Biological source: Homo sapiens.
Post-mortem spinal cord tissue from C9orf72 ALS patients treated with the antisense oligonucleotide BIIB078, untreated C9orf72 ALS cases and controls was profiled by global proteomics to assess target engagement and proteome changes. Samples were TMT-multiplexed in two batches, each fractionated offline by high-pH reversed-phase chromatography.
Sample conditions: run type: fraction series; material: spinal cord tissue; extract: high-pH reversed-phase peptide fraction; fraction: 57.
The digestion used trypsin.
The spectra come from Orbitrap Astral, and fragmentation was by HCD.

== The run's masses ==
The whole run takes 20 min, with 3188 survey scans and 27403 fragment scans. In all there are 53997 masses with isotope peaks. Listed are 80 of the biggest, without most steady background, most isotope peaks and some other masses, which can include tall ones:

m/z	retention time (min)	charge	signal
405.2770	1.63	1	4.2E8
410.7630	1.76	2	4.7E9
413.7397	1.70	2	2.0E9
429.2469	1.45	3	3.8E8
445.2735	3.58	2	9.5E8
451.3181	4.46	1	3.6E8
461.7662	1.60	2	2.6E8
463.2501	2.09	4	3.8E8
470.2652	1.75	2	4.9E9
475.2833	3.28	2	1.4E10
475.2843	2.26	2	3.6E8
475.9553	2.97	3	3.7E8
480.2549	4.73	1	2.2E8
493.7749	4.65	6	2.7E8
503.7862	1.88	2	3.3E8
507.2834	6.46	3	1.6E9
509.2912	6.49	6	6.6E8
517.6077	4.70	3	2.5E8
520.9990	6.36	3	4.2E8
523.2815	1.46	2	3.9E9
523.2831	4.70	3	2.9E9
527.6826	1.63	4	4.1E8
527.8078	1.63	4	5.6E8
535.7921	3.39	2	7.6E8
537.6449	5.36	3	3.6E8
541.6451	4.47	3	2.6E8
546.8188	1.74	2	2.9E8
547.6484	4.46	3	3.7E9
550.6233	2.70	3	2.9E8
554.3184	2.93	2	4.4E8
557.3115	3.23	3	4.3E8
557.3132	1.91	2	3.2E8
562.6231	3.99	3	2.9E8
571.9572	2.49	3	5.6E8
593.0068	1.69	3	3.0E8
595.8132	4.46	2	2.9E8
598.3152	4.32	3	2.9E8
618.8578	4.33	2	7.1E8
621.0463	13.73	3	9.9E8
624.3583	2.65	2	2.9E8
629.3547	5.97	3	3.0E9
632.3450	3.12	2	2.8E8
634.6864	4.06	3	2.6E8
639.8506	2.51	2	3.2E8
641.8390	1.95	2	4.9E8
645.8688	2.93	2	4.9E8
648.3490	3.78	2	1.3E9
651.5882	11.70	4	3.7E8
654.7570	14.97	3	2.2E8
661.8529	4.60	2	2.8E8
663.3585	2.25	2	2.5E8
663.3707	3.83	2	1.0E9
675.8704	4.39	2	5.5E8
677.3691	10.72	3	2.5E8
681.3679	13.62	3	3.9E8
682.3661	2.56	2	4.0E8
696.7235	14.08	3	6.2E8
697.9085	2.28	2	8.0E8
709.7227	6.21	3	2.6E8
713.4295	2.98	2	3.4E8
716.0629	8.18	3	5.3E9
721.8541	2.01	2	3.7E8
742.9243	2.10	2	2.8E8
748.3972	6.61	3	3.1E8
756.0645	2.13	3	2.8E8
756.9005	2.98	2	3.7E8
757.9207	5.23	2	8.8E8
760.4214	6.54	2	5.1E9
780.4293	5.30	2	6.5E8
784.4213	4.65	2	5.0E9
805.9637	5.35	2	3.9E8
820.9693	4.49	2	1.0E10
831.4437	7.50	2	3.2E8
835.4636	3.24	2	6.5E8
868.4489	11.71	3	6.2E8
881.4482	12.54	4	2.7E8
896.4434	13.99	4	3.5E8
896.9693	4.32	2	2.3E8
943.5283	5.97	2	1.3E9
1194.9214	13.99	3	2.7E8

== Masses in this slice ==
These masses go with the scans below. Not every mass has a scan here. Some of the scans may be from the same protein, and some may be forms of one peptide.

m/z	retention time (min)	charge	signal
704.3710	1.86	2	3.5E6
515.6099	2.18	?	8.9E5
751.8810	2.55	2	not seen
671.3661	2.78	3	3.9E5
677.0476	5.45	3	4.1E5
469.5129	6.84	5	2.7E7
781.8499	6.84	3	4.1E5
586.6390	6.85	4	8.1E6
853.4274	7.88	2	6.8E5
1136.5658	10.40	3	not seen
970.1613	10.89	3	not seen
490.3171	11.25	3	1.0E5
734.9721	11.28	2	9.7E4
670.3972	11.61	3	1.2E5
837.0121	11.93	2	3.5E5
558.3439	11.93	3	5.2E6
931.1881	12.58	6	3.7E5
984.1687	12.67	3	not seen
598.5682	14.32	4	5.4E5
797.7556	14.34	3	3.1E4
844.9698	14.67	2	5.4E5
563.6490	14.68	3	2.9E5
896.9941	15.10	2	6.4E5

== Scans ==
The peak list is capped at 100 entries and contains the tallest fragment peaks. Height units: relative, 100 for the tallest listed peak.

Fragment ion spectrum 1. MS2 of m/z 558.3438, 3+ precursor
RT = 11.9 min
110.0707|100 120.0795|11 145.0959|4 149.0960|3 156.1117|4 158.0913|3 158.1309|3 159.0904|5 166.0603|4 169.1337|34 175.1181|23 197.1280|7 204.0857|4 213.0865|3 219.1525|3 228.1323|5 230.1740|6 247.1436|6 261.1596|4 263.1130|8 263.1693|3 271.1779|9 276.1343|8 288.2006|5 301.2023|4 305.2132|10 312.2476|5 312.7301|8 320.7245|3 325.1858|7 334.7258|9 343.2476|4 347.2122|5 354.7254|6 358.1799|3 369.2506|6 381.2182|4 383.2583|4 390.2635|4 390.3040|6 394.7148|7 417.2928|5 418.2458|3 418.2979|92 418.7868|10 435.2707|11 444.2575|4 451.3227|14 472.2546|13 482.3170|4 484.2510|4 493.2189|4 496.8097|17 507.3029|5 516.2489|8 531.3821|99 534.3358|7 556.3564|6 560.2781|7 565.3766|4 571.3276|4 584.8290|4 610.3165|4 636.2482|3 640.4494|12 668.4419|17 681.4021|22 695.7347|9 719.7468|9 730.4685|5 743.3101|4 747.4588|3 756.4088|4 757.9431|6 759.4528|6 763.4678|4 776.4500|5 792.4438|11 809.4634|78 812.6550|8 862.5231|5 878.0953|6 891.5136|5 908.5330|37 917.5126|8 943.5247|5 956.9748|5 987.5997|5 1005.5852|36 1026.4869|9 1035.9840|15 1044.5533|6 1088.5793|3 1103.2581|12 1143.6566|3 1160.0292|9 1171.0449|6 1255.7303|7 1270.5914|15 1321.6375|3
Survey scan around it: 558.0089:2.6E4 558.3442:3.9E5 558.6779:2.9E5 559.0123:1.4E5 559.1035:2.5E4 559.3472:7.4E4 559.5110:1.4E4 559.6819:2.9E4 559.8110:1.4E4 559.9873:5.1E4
Candidate: [+304.2071]-LIHPVQFVFLR, 99%
From: GDP-Man:Man(3)GlcNAc(2)-PP-Dol alpha-1,2-mannosyltransferase (ALG11, Q2TAA5)
Annotated peaks: immonium H = 110.07 | b2 = 531.38 | b1 = 418.30 | y6 = 809.46 | y7 = 908.53 | y8 = 1005.59 | internal-PV-CO = 169.13 | y1 = 175.12 | y5 = 681.40 | b3 = 668.44 | b6²⁺ = 496.81 | internal-PVQF = 472.25 | a3 = 640.45 | y3 = 435.27 | immonium F = 120.08 | y6-NH3 = 792.44 | cleaved tag = 305.21 | y2-NH3 = 271.18 | b3²⁺ = 334.73 | internal-QF = 276.13 | y4 = 534.34 | y10 = 1255.73 | internal-PVQ = 325.19 | internal-PV = 197.13 | internal-FV = 247.14 | a1 = 390.30 | y7-NH3 = 891.51 | internal-VQ = 228.13 | y2 = 288.20 | internal-FL = 261.16 | y1-NH3 = 158.09 | y3-NH3 = 418.25

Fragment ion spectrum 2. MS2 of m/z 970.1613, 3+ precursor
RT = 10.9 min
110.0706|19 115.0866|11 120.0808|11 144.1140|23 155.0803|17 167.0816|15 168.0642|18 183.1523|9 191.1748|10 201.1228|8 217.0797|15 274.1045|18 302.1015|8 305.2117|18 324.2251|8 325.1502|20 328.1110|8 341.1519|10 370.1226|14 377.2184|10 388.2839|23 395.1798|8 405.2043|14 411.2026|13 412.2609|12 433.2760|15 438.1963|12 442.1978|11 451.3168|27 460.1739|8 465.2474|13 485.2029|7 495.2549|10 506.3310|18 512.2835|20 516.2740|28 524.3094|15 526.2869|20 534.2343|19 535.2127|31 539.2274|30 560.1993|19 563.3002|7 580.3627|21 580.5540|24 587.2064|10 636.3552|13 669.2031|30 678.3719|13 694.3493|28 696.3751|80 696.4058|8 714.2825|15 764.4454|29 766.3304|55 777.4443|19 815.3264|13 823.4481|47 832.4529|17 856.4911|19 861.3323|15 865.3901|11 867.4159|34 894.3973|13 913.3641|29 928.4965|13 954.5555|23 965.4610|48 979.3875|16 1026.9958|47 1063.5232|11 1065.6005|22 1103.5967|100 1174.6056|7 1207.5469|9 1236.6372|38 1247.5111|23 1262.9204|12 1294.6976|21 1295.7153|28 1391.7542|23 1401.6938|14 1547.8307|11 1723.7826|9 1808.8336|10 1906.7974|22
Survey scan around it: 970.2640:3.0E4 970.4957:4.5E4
Candidate: [+304.2071]-C[+57.0215]ADDQPPSILDPPDQVQFEK[+304.2071] at M+1, 90%
From: Hepatocyte growth factor-like protein (MST1, P26927)
Annotated peaks: y9²⁺ = 696.38 | b4 = 766.33 | y1 = 451.32 | y5 = 954.56 | y9 = 1391.75 | y6-NH3 = 1065.60 | y8 = 1294.70 | y2 = 580.36 | cleaved tag = 305.21 | b10 = 1401.69 | b1 = 465.25 | b5 = 894.40 | immonium F = 120.08 | b14-NH3 = 1808.83

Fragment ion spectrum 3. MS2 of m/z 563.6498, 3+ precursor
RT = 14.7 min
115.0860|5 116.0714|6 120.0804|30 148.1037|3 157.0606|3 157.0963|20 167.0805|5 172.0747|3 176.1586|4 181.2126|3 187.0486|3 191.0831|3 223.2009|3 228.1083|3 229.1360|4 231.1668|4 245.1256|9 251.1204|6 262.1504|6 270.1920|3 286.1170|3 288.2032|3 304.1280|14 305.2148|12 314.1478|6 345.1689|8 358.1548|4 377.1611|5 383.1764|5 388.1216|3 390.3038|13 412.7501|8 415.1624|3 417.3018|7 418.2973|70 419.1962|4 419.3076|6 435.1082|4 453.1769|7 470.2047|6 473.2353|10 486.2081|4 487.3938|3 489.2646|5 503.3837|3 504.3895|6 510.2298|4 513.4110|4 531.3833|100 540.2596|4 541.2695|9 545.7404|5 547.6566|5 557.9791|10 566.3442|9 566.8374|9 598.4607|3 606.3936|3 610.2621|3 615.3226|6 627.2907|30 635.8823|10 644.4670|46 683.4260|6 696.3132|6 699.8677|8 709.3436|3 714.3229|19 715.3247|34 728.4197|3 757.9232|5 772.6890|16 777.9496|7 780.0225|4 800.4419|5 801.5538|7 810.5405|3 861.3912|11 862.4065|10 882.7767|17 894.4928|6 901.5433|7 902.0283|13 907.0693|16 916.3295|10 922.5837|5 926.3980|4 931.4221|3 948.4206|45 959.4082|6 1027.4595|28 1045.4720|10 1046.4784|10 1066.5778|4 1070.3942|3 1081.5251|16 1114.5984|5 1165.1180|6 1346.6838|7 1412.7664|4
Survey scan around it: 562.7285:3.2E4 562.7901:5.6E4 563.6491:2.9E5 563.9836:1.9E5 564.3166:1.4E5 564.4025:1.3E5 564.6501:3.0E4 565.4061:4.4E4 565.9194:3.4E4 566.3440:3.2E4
Candidate: [+304.2071]-ILLPSFSSFMSR, 99%
From: Guided entry of tail-anchored proteins factor 1 (GET1, O00258)
Annotated peaks: b2 = 531.38 | b1 = 418.30 | b3 = 644.47 | y8 = 948.42 | immonium F = 120.08 | y5 = 627.29 | y9-H2O = 1027.46 | y6 = 714.32 | a1 = 390.30 | cleaved tag = 305.21 | y7 = 861.39 | precursor-NH3³⁺ = 557.98 | y9 M+1 = 1046.48 | y9 = 1045.47 | y2-NH3 = 245.13 | internal-SSFM = 453.18 | y6-H2O = 696.31 | y5²⁺ = 314.15 | y2 = 262.15 | y4 = 540.26 | a2 = 503.38 | b5-H2O = 810.54 | y5-NH3 = 610.26

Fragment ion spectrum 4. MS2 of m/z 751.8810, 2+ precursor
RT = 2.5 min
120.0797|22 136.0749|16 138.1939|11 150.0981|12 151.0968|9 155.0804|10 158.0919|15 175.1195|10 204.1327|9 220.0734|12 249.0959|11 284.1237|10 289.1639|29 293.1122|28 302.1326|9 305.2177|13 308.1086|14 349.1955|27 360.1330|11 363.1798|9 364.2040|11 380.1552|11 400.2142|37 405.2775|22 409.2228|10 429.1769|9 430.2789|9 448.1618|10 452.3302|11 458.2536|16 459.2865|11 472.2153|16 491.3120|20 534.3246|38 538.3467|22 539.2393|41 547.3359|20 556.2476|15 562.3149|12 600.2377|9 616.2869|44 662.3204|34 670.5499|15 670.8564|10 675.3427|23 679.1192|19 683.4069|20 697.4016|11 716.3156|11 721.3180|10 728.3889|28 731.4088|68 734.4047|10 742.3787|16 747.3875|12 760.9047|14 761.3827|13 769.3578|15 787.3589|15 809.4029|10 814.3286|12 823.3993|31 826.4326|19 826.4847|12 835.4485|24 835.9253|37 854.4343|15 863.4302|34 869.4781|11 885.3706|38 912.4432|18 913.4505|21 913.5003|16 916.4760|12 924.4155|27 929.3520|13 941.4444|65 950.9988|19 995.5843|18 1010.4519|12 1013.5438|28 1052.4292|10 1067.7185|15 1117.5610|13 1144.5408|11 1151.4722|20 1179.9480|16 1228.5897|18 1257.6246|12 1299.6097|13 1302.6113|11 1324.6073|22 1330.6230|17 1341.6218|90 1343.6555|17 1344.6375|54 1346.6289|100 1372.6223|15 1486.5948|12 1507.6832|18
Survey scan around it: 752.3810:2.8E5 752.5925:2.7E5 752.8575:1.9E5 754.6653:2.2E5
Candidate: [+304.2071]-QEATTVSC[+57.0215]FR, 90%
From: Hepatocyte growth factor-like protein (MST1, P26927)
Annotated peaks: y8 = 941.44 | a2 = 534.32 | y8-NH3 = 924.42 | b5 = 835.45 | a1 = 405.28 | immonium F = 120.08 | y6 = 769.36 | y1-NH3 = 158.09 | b2 = 562.31 | y1 = 175.12 | b4 = 734.40

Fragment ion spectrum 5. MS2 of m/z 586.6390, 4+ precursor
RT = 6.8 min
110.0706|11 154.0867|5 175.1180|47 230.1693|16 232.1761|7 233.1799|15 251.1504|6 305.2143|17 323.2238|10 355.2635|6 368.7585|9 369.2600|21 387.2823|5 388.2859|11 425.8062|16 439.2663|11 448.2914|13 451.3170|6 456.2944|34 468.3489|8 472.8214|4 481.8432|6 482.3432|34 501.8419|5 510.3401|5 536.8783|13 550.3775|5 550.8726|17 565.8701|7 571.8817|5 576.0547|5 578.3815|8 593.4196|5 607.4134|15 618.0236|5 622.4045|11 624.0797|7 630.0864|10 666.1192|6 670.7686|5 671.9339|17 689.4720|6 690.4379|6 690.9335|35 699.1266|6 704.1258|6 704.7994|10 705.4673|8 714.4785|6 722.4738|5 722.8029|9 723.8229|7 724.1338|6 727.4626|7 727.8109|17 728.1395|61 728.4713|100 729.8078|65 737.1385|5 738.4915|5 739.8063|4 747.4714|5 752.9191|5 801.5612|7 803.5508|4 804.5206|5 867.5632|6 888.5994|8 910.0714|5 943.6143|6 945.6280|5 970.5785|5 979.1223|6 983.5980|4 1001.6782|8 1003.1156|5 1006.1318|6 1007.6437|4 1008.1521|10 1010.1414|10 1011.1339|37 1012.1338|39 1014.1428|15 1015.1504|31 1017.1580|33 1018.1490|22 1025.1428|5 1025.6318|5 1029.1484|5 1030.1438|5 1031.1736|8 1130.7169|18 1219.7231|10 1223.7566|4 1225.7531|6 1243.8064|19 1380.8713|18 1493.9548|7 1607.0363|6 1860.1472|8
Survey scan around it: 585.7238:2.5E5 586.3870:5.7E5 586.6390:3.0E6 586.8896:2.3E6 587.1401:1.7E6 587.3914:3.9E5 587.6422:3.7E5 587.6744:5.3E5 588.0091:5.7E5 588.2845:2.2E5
Candidate: [+304.2071]-K[+304.2071]LIHLEIK[+304.2071]PAIR, 99%
From: Dual specificity mitogen-activated protein kinase kinase 1 (MAP2K1, Q02750) (or a close relative)
Annotated peaks: b7²⁺ = 728.47 | y1 = 175.12 | y9²⁺ = 690.93 | y4 = 456.29 | b3²⁺ = 482.34 | b1²⁺ = 369.26 | y8 = 1243.81 | y7 = 1130.72 | y9 = 1380.87 | b6²⁺ = 671.93 | cleaved tag = 305.21 | b4²⁺ = 550.87 | b2²⁺ = 425.81 | b5²⁺ = 607.41 | b6³⁺ = 448.29 | immonium H = 110.07 | y8²⁺ = 622.40 | y4-NH3 = 439.27 | b8³⁺ = 630.09 | y6 = 1001.68 | y5 = 888.60 | b11³⁺ = 723.82 | y10 = 1493.95 | y7²⁺ = 565.87 | internal-IK[+304.2071]PA = 714.48 | y11 = 1607.04 | y10²⁺ = 747.47

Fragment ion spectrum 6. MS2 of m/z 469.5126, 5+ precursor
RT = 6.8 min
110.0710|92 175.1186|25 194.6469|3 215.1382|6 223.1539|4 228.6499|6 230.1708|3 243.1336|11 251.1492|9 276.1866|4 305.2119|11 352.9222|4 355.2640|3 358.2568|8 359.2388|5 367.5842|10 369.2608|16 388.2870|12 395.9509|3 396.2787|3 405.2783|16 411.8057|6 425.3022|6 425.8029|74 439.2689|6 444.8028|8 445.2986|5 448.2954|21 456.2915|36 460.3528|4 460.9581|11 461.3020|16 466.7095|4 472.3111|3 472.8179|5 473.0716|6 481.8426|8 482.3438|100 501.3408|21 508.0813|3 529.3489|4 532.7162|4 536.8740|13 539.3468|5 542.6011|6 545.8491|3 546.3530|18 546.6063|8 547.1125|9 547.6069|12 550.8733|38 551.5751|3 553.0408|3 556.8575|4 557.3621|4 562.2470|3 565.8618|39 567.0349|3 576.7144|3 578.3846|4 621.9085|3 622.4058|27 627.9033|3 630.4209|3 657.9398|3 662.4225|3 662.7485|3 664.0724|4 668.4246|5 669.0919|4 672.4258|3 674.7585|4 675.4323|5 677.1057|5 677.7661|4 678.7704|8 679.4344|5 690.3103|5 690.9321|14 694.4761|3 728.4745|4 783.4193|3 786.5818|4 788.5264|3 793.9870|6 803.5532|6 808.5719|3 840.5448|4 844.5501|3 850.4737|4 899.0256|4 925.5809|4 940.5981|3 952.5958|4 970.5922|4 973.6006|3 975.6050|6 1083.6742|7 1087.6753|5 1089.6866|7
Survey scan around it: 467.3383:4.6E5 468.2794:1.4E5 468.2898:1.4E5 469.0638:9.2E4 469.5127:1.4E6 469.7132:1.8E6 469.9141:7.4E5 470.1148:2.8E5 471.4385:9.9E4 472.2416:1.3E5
Same neutral mass as scan 5, at another charge and at about the same time. The peaks in common include that scan's b4²⁺, b6³⁺, b7²⁺, y1, y4, y7²⁺, y8²⁺ and y9²⁺.
Candidate: [+304.2071]-K[+304.2071]LIHLEIK[+304.2071]PAIR, 99%
From: Dual specificity mitogen-activated protein kinase kinase 1 (MAP2K1, Q02750) (or a close relative)
Annotated peaks: b3²⁺ = 482.34 | immonium H = 110.07 | b2²⁺ = 425.80 | y7²⁺ = 565.86 | b4²⁺ = 550.87 | y4 = 456.29 | y8²⁺ = 622.41 | y1 = 175.12 | b6³⁺ = 448.30 | y6²⁺ = 501.34 | b1²⁺ = 369.26 | b5³⁺ = 405.28 | y9²⁺ = 690.93 | y9³⁺ = 460.96 | internal-LE = 243.13 | cleaved tag = 305.21 | b4³⁺ = 367.58 | internal-IH = 251.15 | y5²⁺ = 444.80 | internal-LE-CO = 215.14 | y4-NH3 = 439.27 | y4²⁺ = 228.65 | internal-EIK[+304.2071] = 675.43 | y3 = 359.24 | y7-H2O²⁺ M+1 = 557.36 | b7²⁺ = 728.47 | y7-H2O²⁺ = 556.86 | internal-IH-CO = 223.15

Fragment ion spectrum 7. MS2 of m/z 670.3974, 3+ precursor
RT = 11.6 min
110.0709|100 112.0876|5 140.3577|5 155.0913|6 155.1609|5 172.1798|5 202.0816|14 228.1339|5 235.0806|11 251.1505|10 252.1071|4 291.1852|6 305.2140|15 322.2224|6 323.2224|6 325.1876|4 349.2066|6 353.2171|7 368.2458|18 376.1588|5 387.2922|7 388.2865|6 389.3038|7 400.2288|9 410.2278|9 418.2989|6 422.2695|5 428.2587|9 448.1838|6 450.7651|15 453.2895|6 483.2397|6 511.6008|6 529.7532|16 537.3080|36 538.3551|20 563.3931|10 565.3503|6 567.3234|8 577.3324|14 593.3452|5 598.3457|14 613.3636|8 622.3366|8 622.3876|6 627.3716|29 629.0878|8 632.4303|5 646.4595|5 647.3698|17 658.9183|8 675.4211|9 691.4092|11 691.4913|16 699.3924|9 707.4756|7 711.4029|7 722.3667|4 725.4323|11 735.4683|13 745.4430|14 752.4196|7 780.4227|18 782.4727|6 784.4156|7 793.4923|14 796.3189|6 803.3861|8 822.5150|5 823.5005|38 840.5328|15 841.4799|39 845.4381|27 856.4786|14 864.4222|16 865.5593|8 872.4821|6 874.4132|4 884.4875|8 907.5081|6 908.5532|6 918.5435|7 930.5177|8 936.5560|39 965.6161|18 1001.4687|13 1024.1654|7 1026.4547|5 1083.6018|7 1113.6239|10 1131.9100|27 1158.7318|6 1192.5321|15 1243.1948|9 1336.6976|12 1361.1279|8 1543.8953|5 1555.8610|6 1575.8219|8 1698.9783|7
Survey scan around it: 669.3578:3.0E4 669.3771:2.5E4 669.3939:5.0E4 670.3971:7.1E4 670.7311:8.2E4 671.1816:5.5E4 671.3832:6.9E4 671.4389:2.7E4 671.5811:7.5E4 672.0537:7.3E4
Candidate: [+304.2071]-IFGLSNHLVWSK[+304.2071], 99%
From: Bifunctional phosphoribosylaminoimidazole carboxylase/phosphoribosylaminoimidazole succinocarboxamide synthetase (PAICS, P22234)
Annotated peaks: immonium H = 110.07 | b6 = 936.56 | y4 = 823.50 | b7²⁺ = 537.31 | y2 = 538.36 | cleaved tag = 305.21 | b4 = 735.47 | b6-H2O = 918.54 | a4 = 707.48 | b3 = 622.39 | a6 = 908.55 | b1 = 418.30 | b5 = 822.52

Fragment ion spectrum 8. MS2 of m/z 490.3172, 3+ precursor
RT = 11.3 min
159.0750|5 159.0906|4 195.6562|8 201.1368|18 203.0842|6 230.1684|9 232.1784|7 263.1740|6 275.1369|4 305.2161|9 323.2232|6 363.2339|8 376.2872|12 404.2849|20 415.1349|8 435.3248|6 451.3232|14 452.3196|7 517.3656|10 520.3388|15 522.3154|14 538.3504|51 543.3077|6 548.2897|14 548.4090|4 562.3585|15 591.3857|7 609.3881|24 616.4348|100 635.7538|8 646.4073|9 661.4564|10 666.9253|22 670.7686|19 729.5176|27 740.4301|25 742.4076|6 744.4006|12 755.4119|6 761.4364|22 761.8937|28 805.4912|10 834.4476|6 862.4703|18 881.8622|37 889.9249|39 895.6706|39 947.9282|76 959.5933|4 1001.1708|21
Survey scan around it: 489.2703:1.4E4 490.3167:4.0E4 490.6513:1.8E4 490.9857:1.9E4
Candidate: [+304.2071]-VLVLMASK[+304.2071], 99%
From: Serine/threonine-protein phosphatase 4 regulatory subunit 3A (PPP4R3A, Q6IN85)
Annotated peaks: b3 = 616.43 | y2 = 538.35 | b4 = 729.52 | y4 = 740.43 | y3 = 609.39 | b1 = 404.28 | y2-H2O = 520.34 | y1 = 451.32 | a1 = 376.29 | b2 = 517.37 | cleaved tag = 305.22

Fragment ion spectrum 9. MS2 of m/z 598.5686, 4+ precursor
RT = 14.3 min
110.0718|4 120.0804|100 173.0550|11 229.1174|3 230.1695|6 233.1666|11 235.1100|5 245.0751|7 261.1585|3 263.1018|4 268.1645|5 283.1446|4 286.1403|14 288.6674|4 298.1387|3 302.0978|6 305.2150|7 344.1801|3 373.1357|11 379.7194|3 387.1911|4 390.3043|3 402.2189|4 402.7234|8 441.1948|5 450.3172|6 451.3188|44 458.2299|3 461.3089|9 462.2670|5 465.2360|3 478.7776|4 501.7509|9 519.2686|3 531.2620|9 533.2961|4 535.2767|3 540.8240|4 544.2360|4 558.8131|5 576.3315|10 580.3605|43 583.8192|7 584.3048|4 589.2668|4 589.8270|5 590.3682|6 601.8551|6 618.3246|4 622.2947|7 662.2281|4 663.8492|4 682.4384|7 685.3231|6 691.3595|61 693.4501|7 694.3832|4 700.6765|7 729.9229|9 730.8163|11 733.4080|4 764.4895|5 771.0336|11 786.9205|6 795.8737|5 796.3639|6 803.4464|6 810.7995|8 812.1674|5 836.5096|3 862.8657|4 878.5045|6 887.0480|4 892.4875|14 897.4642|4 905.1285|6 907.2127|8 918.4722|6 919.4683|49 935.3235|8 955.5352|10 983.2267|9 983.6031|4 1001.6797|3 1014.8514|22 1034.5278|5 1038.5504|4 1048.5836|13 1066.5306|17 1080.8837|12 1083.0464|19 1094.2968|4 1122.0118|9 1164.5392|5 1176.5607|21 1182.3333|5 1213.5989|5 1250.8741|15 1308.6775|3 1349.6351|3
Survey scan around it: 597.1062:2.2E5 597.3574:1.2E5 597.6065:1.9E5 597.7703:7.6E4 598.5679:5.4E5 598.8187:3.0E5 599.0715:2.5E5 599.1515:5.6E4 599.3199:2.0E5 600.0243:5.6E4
Candidate: [+304.2071]-GVDDLDFFIGDEAIEK[+304.2071], 99%
From: Actin-related protein 3 (ACTR3, P61158)
Annotated peaks: immonium F = 120.08 | b4 = 691.36 | b6 = 919.47 | y1 = 451.32 | y2 = 580.36 | b7 = 1066.53 | internal-IGD = 286.14 | internal-GDEA = 373.14 | b3 = 576.33 | b2 = 461.31 | cleaved tag = 305.22 | y3 = 693.45 | internal-GDE = 302.10 | y8²⁺ = 589.83 | y4 = 764.49 | b8 = 1213.60 | y7²⁺ = 533.30 | b9-H2O = 1308.68

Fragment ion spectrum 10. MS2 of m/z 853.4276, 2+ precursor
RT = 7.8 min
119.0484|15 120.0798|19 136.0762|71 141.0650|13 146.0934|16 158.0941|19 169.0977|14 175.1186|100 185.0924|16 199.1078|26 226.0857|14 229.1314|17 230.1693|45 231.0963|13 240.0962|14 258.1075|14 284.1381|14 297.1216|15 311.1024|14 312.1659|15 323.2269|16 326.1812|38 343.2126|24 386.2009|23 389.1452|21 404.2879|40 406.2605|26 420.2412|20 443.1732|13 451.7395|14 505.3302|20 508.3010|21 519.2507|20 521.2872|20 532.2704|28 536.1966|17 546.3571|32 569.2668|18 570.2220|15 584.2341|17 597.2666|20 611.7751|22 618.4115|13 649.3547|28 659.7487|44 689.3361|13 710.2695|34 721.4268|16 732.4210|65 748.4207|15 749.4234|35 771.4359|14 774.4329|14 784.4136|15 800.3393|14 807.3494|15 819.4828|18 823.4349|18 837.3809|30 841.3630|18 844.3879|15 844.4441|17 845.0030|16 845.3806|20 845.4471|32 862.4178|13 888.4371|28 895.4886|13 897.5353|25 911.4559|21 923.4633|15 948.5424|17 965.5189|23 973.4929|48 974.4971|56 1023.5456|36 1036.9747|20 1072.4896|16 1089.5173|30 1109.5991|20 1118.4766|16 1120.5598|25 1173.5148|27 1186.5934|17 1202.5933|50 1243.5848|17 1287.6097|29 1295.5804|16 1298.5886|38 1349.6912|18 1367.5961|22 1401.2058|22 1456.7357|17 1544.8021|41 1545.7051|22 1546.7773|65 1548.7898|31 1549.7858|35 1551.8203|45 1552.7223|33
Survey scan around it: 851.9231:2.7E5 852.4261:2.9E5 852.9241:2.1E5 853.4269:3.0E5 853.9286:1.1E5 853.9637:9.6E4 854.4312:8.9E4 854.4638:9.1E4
Candidate: [+304.2071]-DTPDEPWAFPAR, 90%
From: Staphylococcal nuclease domain-containing protein 1 (SND1, Q7KZF4)
Annotated peaks: y1 = 175.12 | y8 M+1 = 974.50 | y8 = 973.49 | y3-NH3 = 326.18 | y3 = 343.21 | b2 = 521.29 | b1 = 420.24 | immonium F = 120.08 | y1-NH3 = 158.09 | y7 = 844.44 | y2-NH3 = 229.13 | b5-H2O = 844.39 | b5 = 862.42
Another precursor seems to contribute: [+304.2071]-TVLSNVQEELDR, charge 2, m/z 853.96; its peaks: b2 = 505.33 | y4 = 532.27 | b3 = 618.41 | y7 = 888.44 | y9 = 1089.52 | y10 = 1202.59

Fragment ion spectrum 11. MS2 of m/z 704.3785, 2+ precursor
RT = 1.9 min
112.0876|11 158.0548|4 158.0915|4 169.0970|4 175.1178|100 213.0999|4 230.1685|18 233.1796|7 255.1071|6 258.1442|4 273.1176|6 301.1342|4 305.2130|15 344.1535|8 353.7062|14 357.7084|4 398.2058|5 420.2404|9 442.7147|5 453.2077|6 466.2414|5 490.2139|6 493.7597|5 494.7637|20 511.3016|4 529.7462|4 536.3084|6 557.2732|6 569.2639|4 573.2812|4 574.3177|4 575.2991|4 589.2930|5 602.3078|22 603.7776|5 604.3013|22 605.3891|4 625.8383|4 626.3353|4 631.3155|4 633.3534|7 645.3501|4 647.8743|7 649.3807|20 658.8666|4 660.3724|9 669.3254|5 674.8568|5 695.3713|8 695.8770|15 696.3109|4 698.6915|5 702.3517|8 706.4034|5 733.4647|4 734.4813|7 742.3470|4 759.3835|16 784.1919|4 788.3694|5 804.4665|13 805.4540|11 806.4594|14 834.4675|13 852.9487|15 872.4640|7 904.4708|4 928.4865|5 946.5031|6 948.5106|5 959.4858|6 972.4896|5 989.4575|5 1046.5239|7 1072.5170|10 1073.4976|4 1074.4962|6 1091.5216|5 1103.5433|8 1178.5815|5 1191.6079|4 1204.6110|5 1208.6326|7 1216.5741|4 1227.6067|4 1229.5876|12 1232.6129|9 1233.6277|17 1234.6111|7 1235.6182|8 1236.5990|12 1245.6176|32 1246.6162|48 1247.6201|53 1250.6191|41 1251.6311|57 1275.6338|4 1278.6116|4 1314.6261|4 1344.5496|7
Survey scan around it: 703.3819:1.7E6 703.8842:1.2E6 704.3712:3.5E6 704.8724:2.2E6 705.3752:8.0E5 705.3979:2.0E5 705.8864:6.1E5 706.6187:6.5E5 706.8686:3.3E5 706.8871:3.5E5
Candidate: [+304.2071]-GSSLGAGNVADR, 99%
From: ATPase family gene 2 protein homolog A (AFG2A, Q8NB90)
Annotated peaks: y1 = 175.12 | b4 = 649.38 | b11 = 1233.63 | y8 = 759.38 | cleaved tag = 305.21 | precursor-NH3²⁺ = 695.88 | b7 = 834.47 | immonium R-NH3 = 112.09 | precursor-H2O²⁺ = 695.37 | y3-NH3 = 344.15 | y7 = 702.35 | y11 = 1046.52 | y9 = 872.46 | y5-NH3 = 557.27 | y10 = 959.49 | y2-NH3 = 273.12 | b3 = 536.31 | b8 = 948.51 | b5 = 706.40 | y1-NH3 = 158.09 | y8-NH3 = 742.35 | y6 = 631.32 | internal-SLG = 258.14

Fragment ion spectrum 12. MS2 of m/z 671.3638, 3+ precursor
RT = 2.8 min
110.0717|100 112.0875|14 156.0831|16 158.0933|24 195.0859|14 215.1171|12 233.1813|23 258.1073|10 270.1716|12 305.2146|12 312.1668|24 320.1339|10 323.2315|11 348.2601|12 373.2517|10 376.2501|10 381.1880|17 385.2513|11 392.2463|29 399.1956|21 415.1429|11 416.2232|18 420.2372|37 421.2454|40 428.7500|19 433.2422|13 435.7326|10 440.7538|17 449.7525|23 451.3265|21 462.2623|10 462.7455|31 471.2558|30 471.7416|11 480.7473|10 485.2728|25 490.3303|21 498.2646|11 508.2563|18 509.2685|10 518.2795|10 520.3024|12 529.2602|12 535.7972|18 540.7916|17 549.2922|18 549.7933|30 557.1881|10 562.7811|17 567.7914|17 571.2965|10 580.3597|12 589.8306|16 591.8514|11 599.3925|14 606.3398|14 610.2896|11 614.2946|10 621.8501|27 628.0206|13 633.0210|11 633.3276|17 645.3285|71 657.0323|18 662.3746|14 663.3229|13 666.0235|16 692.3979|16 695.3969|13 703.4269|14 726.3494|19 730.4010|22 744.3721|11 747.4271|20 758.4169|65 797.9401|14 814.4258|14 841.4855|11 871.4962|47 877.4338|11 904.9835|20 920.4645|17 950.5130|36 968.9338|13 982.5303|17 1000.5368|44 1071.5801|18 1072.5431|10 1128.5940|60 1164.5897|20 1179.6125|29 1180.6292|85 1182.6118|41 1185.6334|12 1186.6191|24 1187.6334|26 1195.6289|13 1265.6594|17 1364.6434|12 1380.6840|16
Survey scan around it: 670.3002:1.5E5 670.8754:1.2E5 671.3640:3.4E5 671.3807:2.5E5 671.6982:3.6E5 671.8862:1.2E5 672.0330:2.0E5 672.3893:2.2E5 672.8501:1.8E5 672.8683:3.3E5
Candidate: [+304.2071]-AR[+0.9840]VDHGAEIITQSPGR, 90%
From: Microtubule-associated protein 2 (MAP2, P11137)
Annotated peaks: immonium H = 110.07 | y6 = 645.33 | y7 = 758.42 | y11 = 1128.59 | y8 = 871.50 | y9 = 1000.54 | b6-NH3²⁺ = 462.75 | b6²⁺ = 471.26 | y3-NH3 = 312.17 | y1-NH3 = 158.09 | b4-NH3 = 730.40 | y4-NH3 = 399.20 | b4 = 747.43 | y4 = 416.22 | y10 = 1071.58 | y12²⁺ = 633.33 | y9-H2O = 982.53 | b8-NH3²⁺ = 562.78 | y12 = 1265.66 | y13 = 1380.68 | immonium R-NH3 = 112.09 | cleaved tag = 305.21 | b7-NH3²⁺ = 498.26 | b8²⁺ = 571.30 | b1 = 376.25 | internal-GAE = 258.11

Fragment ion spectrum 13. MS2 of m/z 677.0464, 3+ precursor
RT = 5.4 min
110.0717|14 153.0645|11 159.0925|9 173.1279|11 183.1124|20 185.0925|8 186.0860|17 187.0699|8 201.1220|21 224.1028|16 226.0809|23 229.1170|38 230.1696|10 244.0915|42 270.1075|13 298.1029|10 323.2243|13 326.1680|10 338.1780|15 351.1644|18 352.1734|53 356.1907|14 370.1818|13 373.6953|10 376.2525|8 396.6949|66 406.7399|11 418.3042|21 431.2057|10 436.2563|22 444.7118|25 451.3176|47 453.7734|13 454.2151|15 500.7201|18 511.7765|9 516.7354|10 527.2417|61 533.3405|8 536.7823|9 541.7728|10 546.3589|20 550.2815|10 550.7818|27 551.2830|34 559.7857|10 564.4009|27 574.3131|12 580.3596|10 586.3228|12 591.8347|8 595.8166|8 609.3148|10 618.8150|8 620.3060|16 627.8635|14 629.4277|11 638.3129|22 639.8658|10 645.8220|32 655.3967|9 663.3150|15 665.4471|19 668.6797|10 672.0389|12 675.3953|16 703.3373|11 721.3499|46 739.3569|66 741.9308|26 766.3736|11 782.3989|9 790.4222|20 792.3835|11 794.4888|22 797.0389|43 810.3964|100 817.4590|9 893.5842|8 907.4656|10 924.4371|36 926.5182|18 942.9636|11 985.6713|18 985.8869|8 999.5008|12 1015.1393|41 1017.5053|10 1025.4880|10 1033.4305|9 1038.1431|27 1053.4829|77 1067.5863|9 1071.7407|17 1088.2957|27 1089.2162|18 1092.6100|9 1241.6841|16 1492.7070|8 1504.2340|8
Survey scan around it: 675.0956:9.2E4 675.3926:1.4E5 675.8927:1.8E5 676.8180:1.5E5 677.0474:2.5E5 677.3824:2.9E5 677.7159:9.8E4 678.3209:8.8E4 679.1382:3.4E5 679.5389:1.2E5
Candidate: [+304.2071]-AAVEDSGTTVETIK[+304.2071], 90%
From: E3 ubiquitin-protein ligase BRE1A (RNF20, Q5VTR2)
Annotated peaks: y1 = 451.32 | y2 = 564.40 | y4 = 794.49 | b5 = 790.42 | b3 = 546.36 | y3 = 665.45 | b4 = 675.40 | b8-H2O = 1017.51 | b1 = 376.25

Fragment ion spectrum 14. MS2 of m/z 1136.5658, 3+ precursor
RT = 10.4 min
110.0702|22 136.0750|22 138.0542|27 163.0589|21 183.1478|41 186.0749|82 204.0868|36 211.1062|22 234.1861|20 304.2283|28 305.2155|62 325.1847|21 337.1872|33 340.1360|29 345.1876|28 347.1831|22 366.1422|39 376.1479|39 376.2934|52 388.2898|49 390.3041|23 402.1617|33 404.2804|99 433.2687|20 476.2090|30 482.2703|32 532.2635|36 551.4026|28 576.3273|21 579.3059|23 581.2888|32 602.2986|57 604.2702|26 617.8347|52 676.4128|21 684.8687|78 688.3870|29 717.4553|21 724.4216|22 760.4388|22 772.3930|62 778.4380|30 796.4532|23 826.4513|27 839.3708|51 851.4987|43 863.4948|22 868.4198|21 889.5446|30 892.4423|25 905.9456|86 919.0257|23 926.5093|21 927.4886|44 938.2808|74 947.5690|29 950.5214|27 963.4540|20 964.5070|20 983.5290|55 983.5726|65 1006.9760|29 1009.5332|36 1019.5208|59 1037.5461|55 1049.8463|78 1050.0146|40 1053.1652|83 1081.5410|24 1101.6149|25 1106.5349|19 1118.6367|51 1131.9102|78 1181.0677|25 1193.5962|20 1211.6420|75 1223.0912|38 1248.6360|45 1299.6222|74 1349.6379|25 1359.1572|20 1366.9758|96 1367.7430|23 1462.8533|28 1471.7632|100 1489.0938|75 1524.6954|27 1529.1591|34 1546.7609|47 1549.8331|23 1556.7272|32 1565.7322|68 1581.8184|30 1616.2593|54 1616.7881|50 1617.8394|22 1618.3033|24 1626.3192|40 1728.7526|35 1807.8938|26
Candidate: [+304.2071]-VWTSGQVEEYDLDADDINSRVEMK[+304.2071], 45%
From: Aquaporin-1 (AQP1, P29972), if the peptide is right
Annotated peaks: b1 = 404.28 | b20²⁺ = 1299.62 | cleaved tag = 305.22 | a1 = 376.29 | y18²⁺ = 1223.09 | y11 = 1581.82 | b4 = 778.44 | immonium Y = 136.08 | b4-H2O = 760.44 | y21²⁺ = 1359.16

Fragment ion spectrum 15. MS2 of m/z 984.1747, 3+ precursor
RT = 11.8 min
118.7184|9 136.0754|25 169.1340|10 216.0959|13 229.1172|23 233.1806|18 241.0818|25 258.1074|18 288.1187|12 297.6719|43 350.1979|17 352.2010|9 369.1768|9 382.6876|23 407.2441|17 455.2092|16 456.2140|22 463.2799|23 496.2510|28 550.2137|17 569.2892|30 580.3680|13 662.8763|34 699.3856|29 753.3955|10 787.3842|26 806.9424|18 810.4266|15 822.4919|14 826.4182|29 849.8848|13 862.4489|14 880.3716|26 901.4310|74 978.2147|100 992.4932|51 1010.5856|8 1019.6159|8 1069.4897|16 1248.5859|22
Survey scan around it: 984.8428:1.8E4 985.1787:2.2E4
Candidate: [+304.2071]-WAHYEEQPVEEVMPVLEEK[+304.2071], 75%
From: Staphylococcal nuclease domain-containing protein 1 (SND1, Q7KZF4), if the peptide is right
Annotated peaks: b12²⁺ = 901.43 | b3 = 699.39 | b5²⁺ = 496.25 | b10²⁺ = 787.38 | immonium Y = 136.08 | b7 = 1248.59 | b3²⁺ = 350.20 | internal-YEEQ = 550.21 | internal-PVEE = 455.21 | b4 = 862.45 | y4 = 822.49 | y2 = 580.37

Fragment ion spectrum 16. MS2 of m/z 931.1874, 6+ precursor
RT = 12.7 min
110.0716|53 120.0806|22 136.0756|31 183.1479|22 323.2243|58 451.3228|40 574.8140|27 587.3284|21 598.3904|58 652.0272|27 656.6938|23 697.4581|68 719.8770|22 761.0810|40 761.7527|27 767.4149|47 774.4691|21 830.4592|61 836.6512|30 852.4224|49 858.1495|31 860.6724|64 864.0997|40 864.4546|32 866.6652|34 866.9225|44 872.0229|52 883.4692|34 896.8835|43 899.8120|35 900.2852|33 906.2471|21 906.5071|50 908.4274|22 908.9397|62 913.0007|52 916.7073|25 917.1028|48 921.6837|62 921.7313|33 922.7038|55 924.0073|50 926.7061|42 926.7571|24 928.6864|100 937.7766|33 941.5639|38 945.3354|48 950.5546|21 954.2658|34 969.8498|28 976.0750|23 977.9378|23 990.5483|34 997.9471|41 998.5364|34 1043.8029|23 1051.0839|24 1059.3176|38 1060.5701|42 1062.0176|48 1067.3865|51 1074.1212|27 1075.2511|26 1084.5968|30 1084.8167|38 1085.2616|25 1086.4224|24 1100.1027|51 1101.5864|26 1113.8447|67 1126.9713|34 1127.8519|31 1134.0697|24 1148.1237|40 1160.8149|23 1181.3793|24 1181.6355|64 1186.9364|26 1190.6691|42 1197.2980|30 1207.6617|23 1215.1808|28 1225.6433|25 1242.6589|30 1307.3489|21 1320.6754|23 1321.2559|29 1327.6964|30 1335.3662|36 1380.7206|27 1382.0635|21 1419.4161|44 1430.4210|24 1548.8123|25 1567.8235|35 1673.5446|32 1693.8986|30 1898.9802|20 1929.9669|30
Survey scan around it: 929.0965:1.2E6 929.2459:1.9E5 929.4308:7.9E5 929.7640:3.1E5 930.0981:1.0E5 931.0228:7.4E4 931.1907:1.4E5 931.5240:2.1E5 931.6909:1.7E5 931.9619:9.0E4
Candidate: no reliable match

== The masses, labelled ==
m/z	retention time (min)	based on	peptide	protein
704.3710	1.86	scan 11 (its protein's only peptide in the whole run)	[+304.2071]-GSSLGAGNVADR	AFG2A (rests on one peptide)
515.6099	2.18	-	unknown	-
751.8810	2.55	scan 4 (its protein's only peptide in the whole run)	[+304.2071]-QEATTVSC[+57.0215]FR	MST1 (rests on one peptide)
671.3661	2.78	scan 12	[+304.2071]-AR[+0.9840]VDHGAEIITQSPGR	MAP2
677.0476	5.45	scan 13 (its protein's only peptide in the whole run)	[+304.2071]-AAVEDSGTTVETIK[+304.2071]	RNF20 (rests on one peptide)
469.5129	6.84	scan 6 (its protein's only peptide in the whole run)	[+304.2071]-K[+304.2071]LIHLEIK[+304.2071]PAIR	MAP2K1 (or a close relative) (rests on one peptide)
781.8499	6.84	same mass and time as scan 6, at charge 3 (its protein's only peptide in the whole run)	[+304.2071]-K[+304.2071]LIHLEIK[+304.2071]PAIR	MAP2K1 (or a close relative) (rests on one peptide)
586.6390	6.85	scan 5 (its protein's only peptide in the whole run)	[+304.2071]-K[+304.2071]LIHLEIK[+304.2071]PAIR	MAP2K1 (or a close relative) (rests on one peptide)
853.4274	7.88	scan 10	[+304.2071]-DTPDEPWAFPAR	SND1
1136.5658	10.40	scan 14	[+304.2071]-VWTSGQVEEYDLDADDINSRVEMK[+304.2071] (only a guess)	AQP1, if the peptide is right
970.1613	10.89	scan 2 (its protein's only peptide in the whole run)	[+304.2071]-C[+57.0215]ADDQPPSILDPPDQVQFEK[+304.2071] at M+1	MST1 (rests on one peptide)
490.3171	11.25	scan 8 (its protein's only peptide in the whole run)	[+304.2071]-VLVLMASK[+304.2071]	PPP4R3A (rests on one peptide)
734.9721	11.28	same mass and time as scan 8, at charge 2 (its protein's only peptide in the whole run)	[+304.2071]-VLVLMASK[+304.2071]	PPP4R3A (rests on one peptide)
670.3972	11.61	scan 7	[+304.2071]-IFGLSNHLVWSK[+304.2071]	PAICS
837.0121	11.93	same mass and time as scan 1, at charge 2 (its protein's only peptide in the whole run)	[+304.2071]-LIHPVQFVFLR	ALG11 (rests on one peptide)
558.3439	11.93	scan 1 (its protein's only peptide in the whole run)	[+304.2071]-LIHPVQFVFLR	ALG11 (rests on one peptide)
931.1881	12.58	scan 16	unknown	-
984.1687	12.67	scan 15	[+304.2071]-WAHYEEQPVEEVMPVLEEK[+304.2071] (uncertain)	SND1, if the peptide is right
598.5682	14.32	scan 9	[+304.2071]-GVDDLDFFIGDEAIEK[+304.2071]	ACTR3
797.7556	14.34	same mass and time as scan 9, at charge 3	[+304.2071]-GVDDLDFFIGDEAIEK[+304.2071]	ACTR3
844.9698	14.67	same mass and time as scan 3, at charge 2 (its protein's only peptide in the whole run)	[+304.2071]-ILLPSFSSFMSR	GET1 (rests on one peptide)
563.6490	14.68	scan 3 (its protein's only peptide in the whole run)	[+304.2071]-ILLPSFSSFMSR	GET1 (rests on one peptide)
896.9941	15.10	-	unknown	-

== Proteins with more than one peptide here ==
- Scans 2 and 4: 2 peptides of Hepatocyte growth factor-like protein (MST1, P26927). These scans cover residues 276-285 and 448-467 of its 711 residues.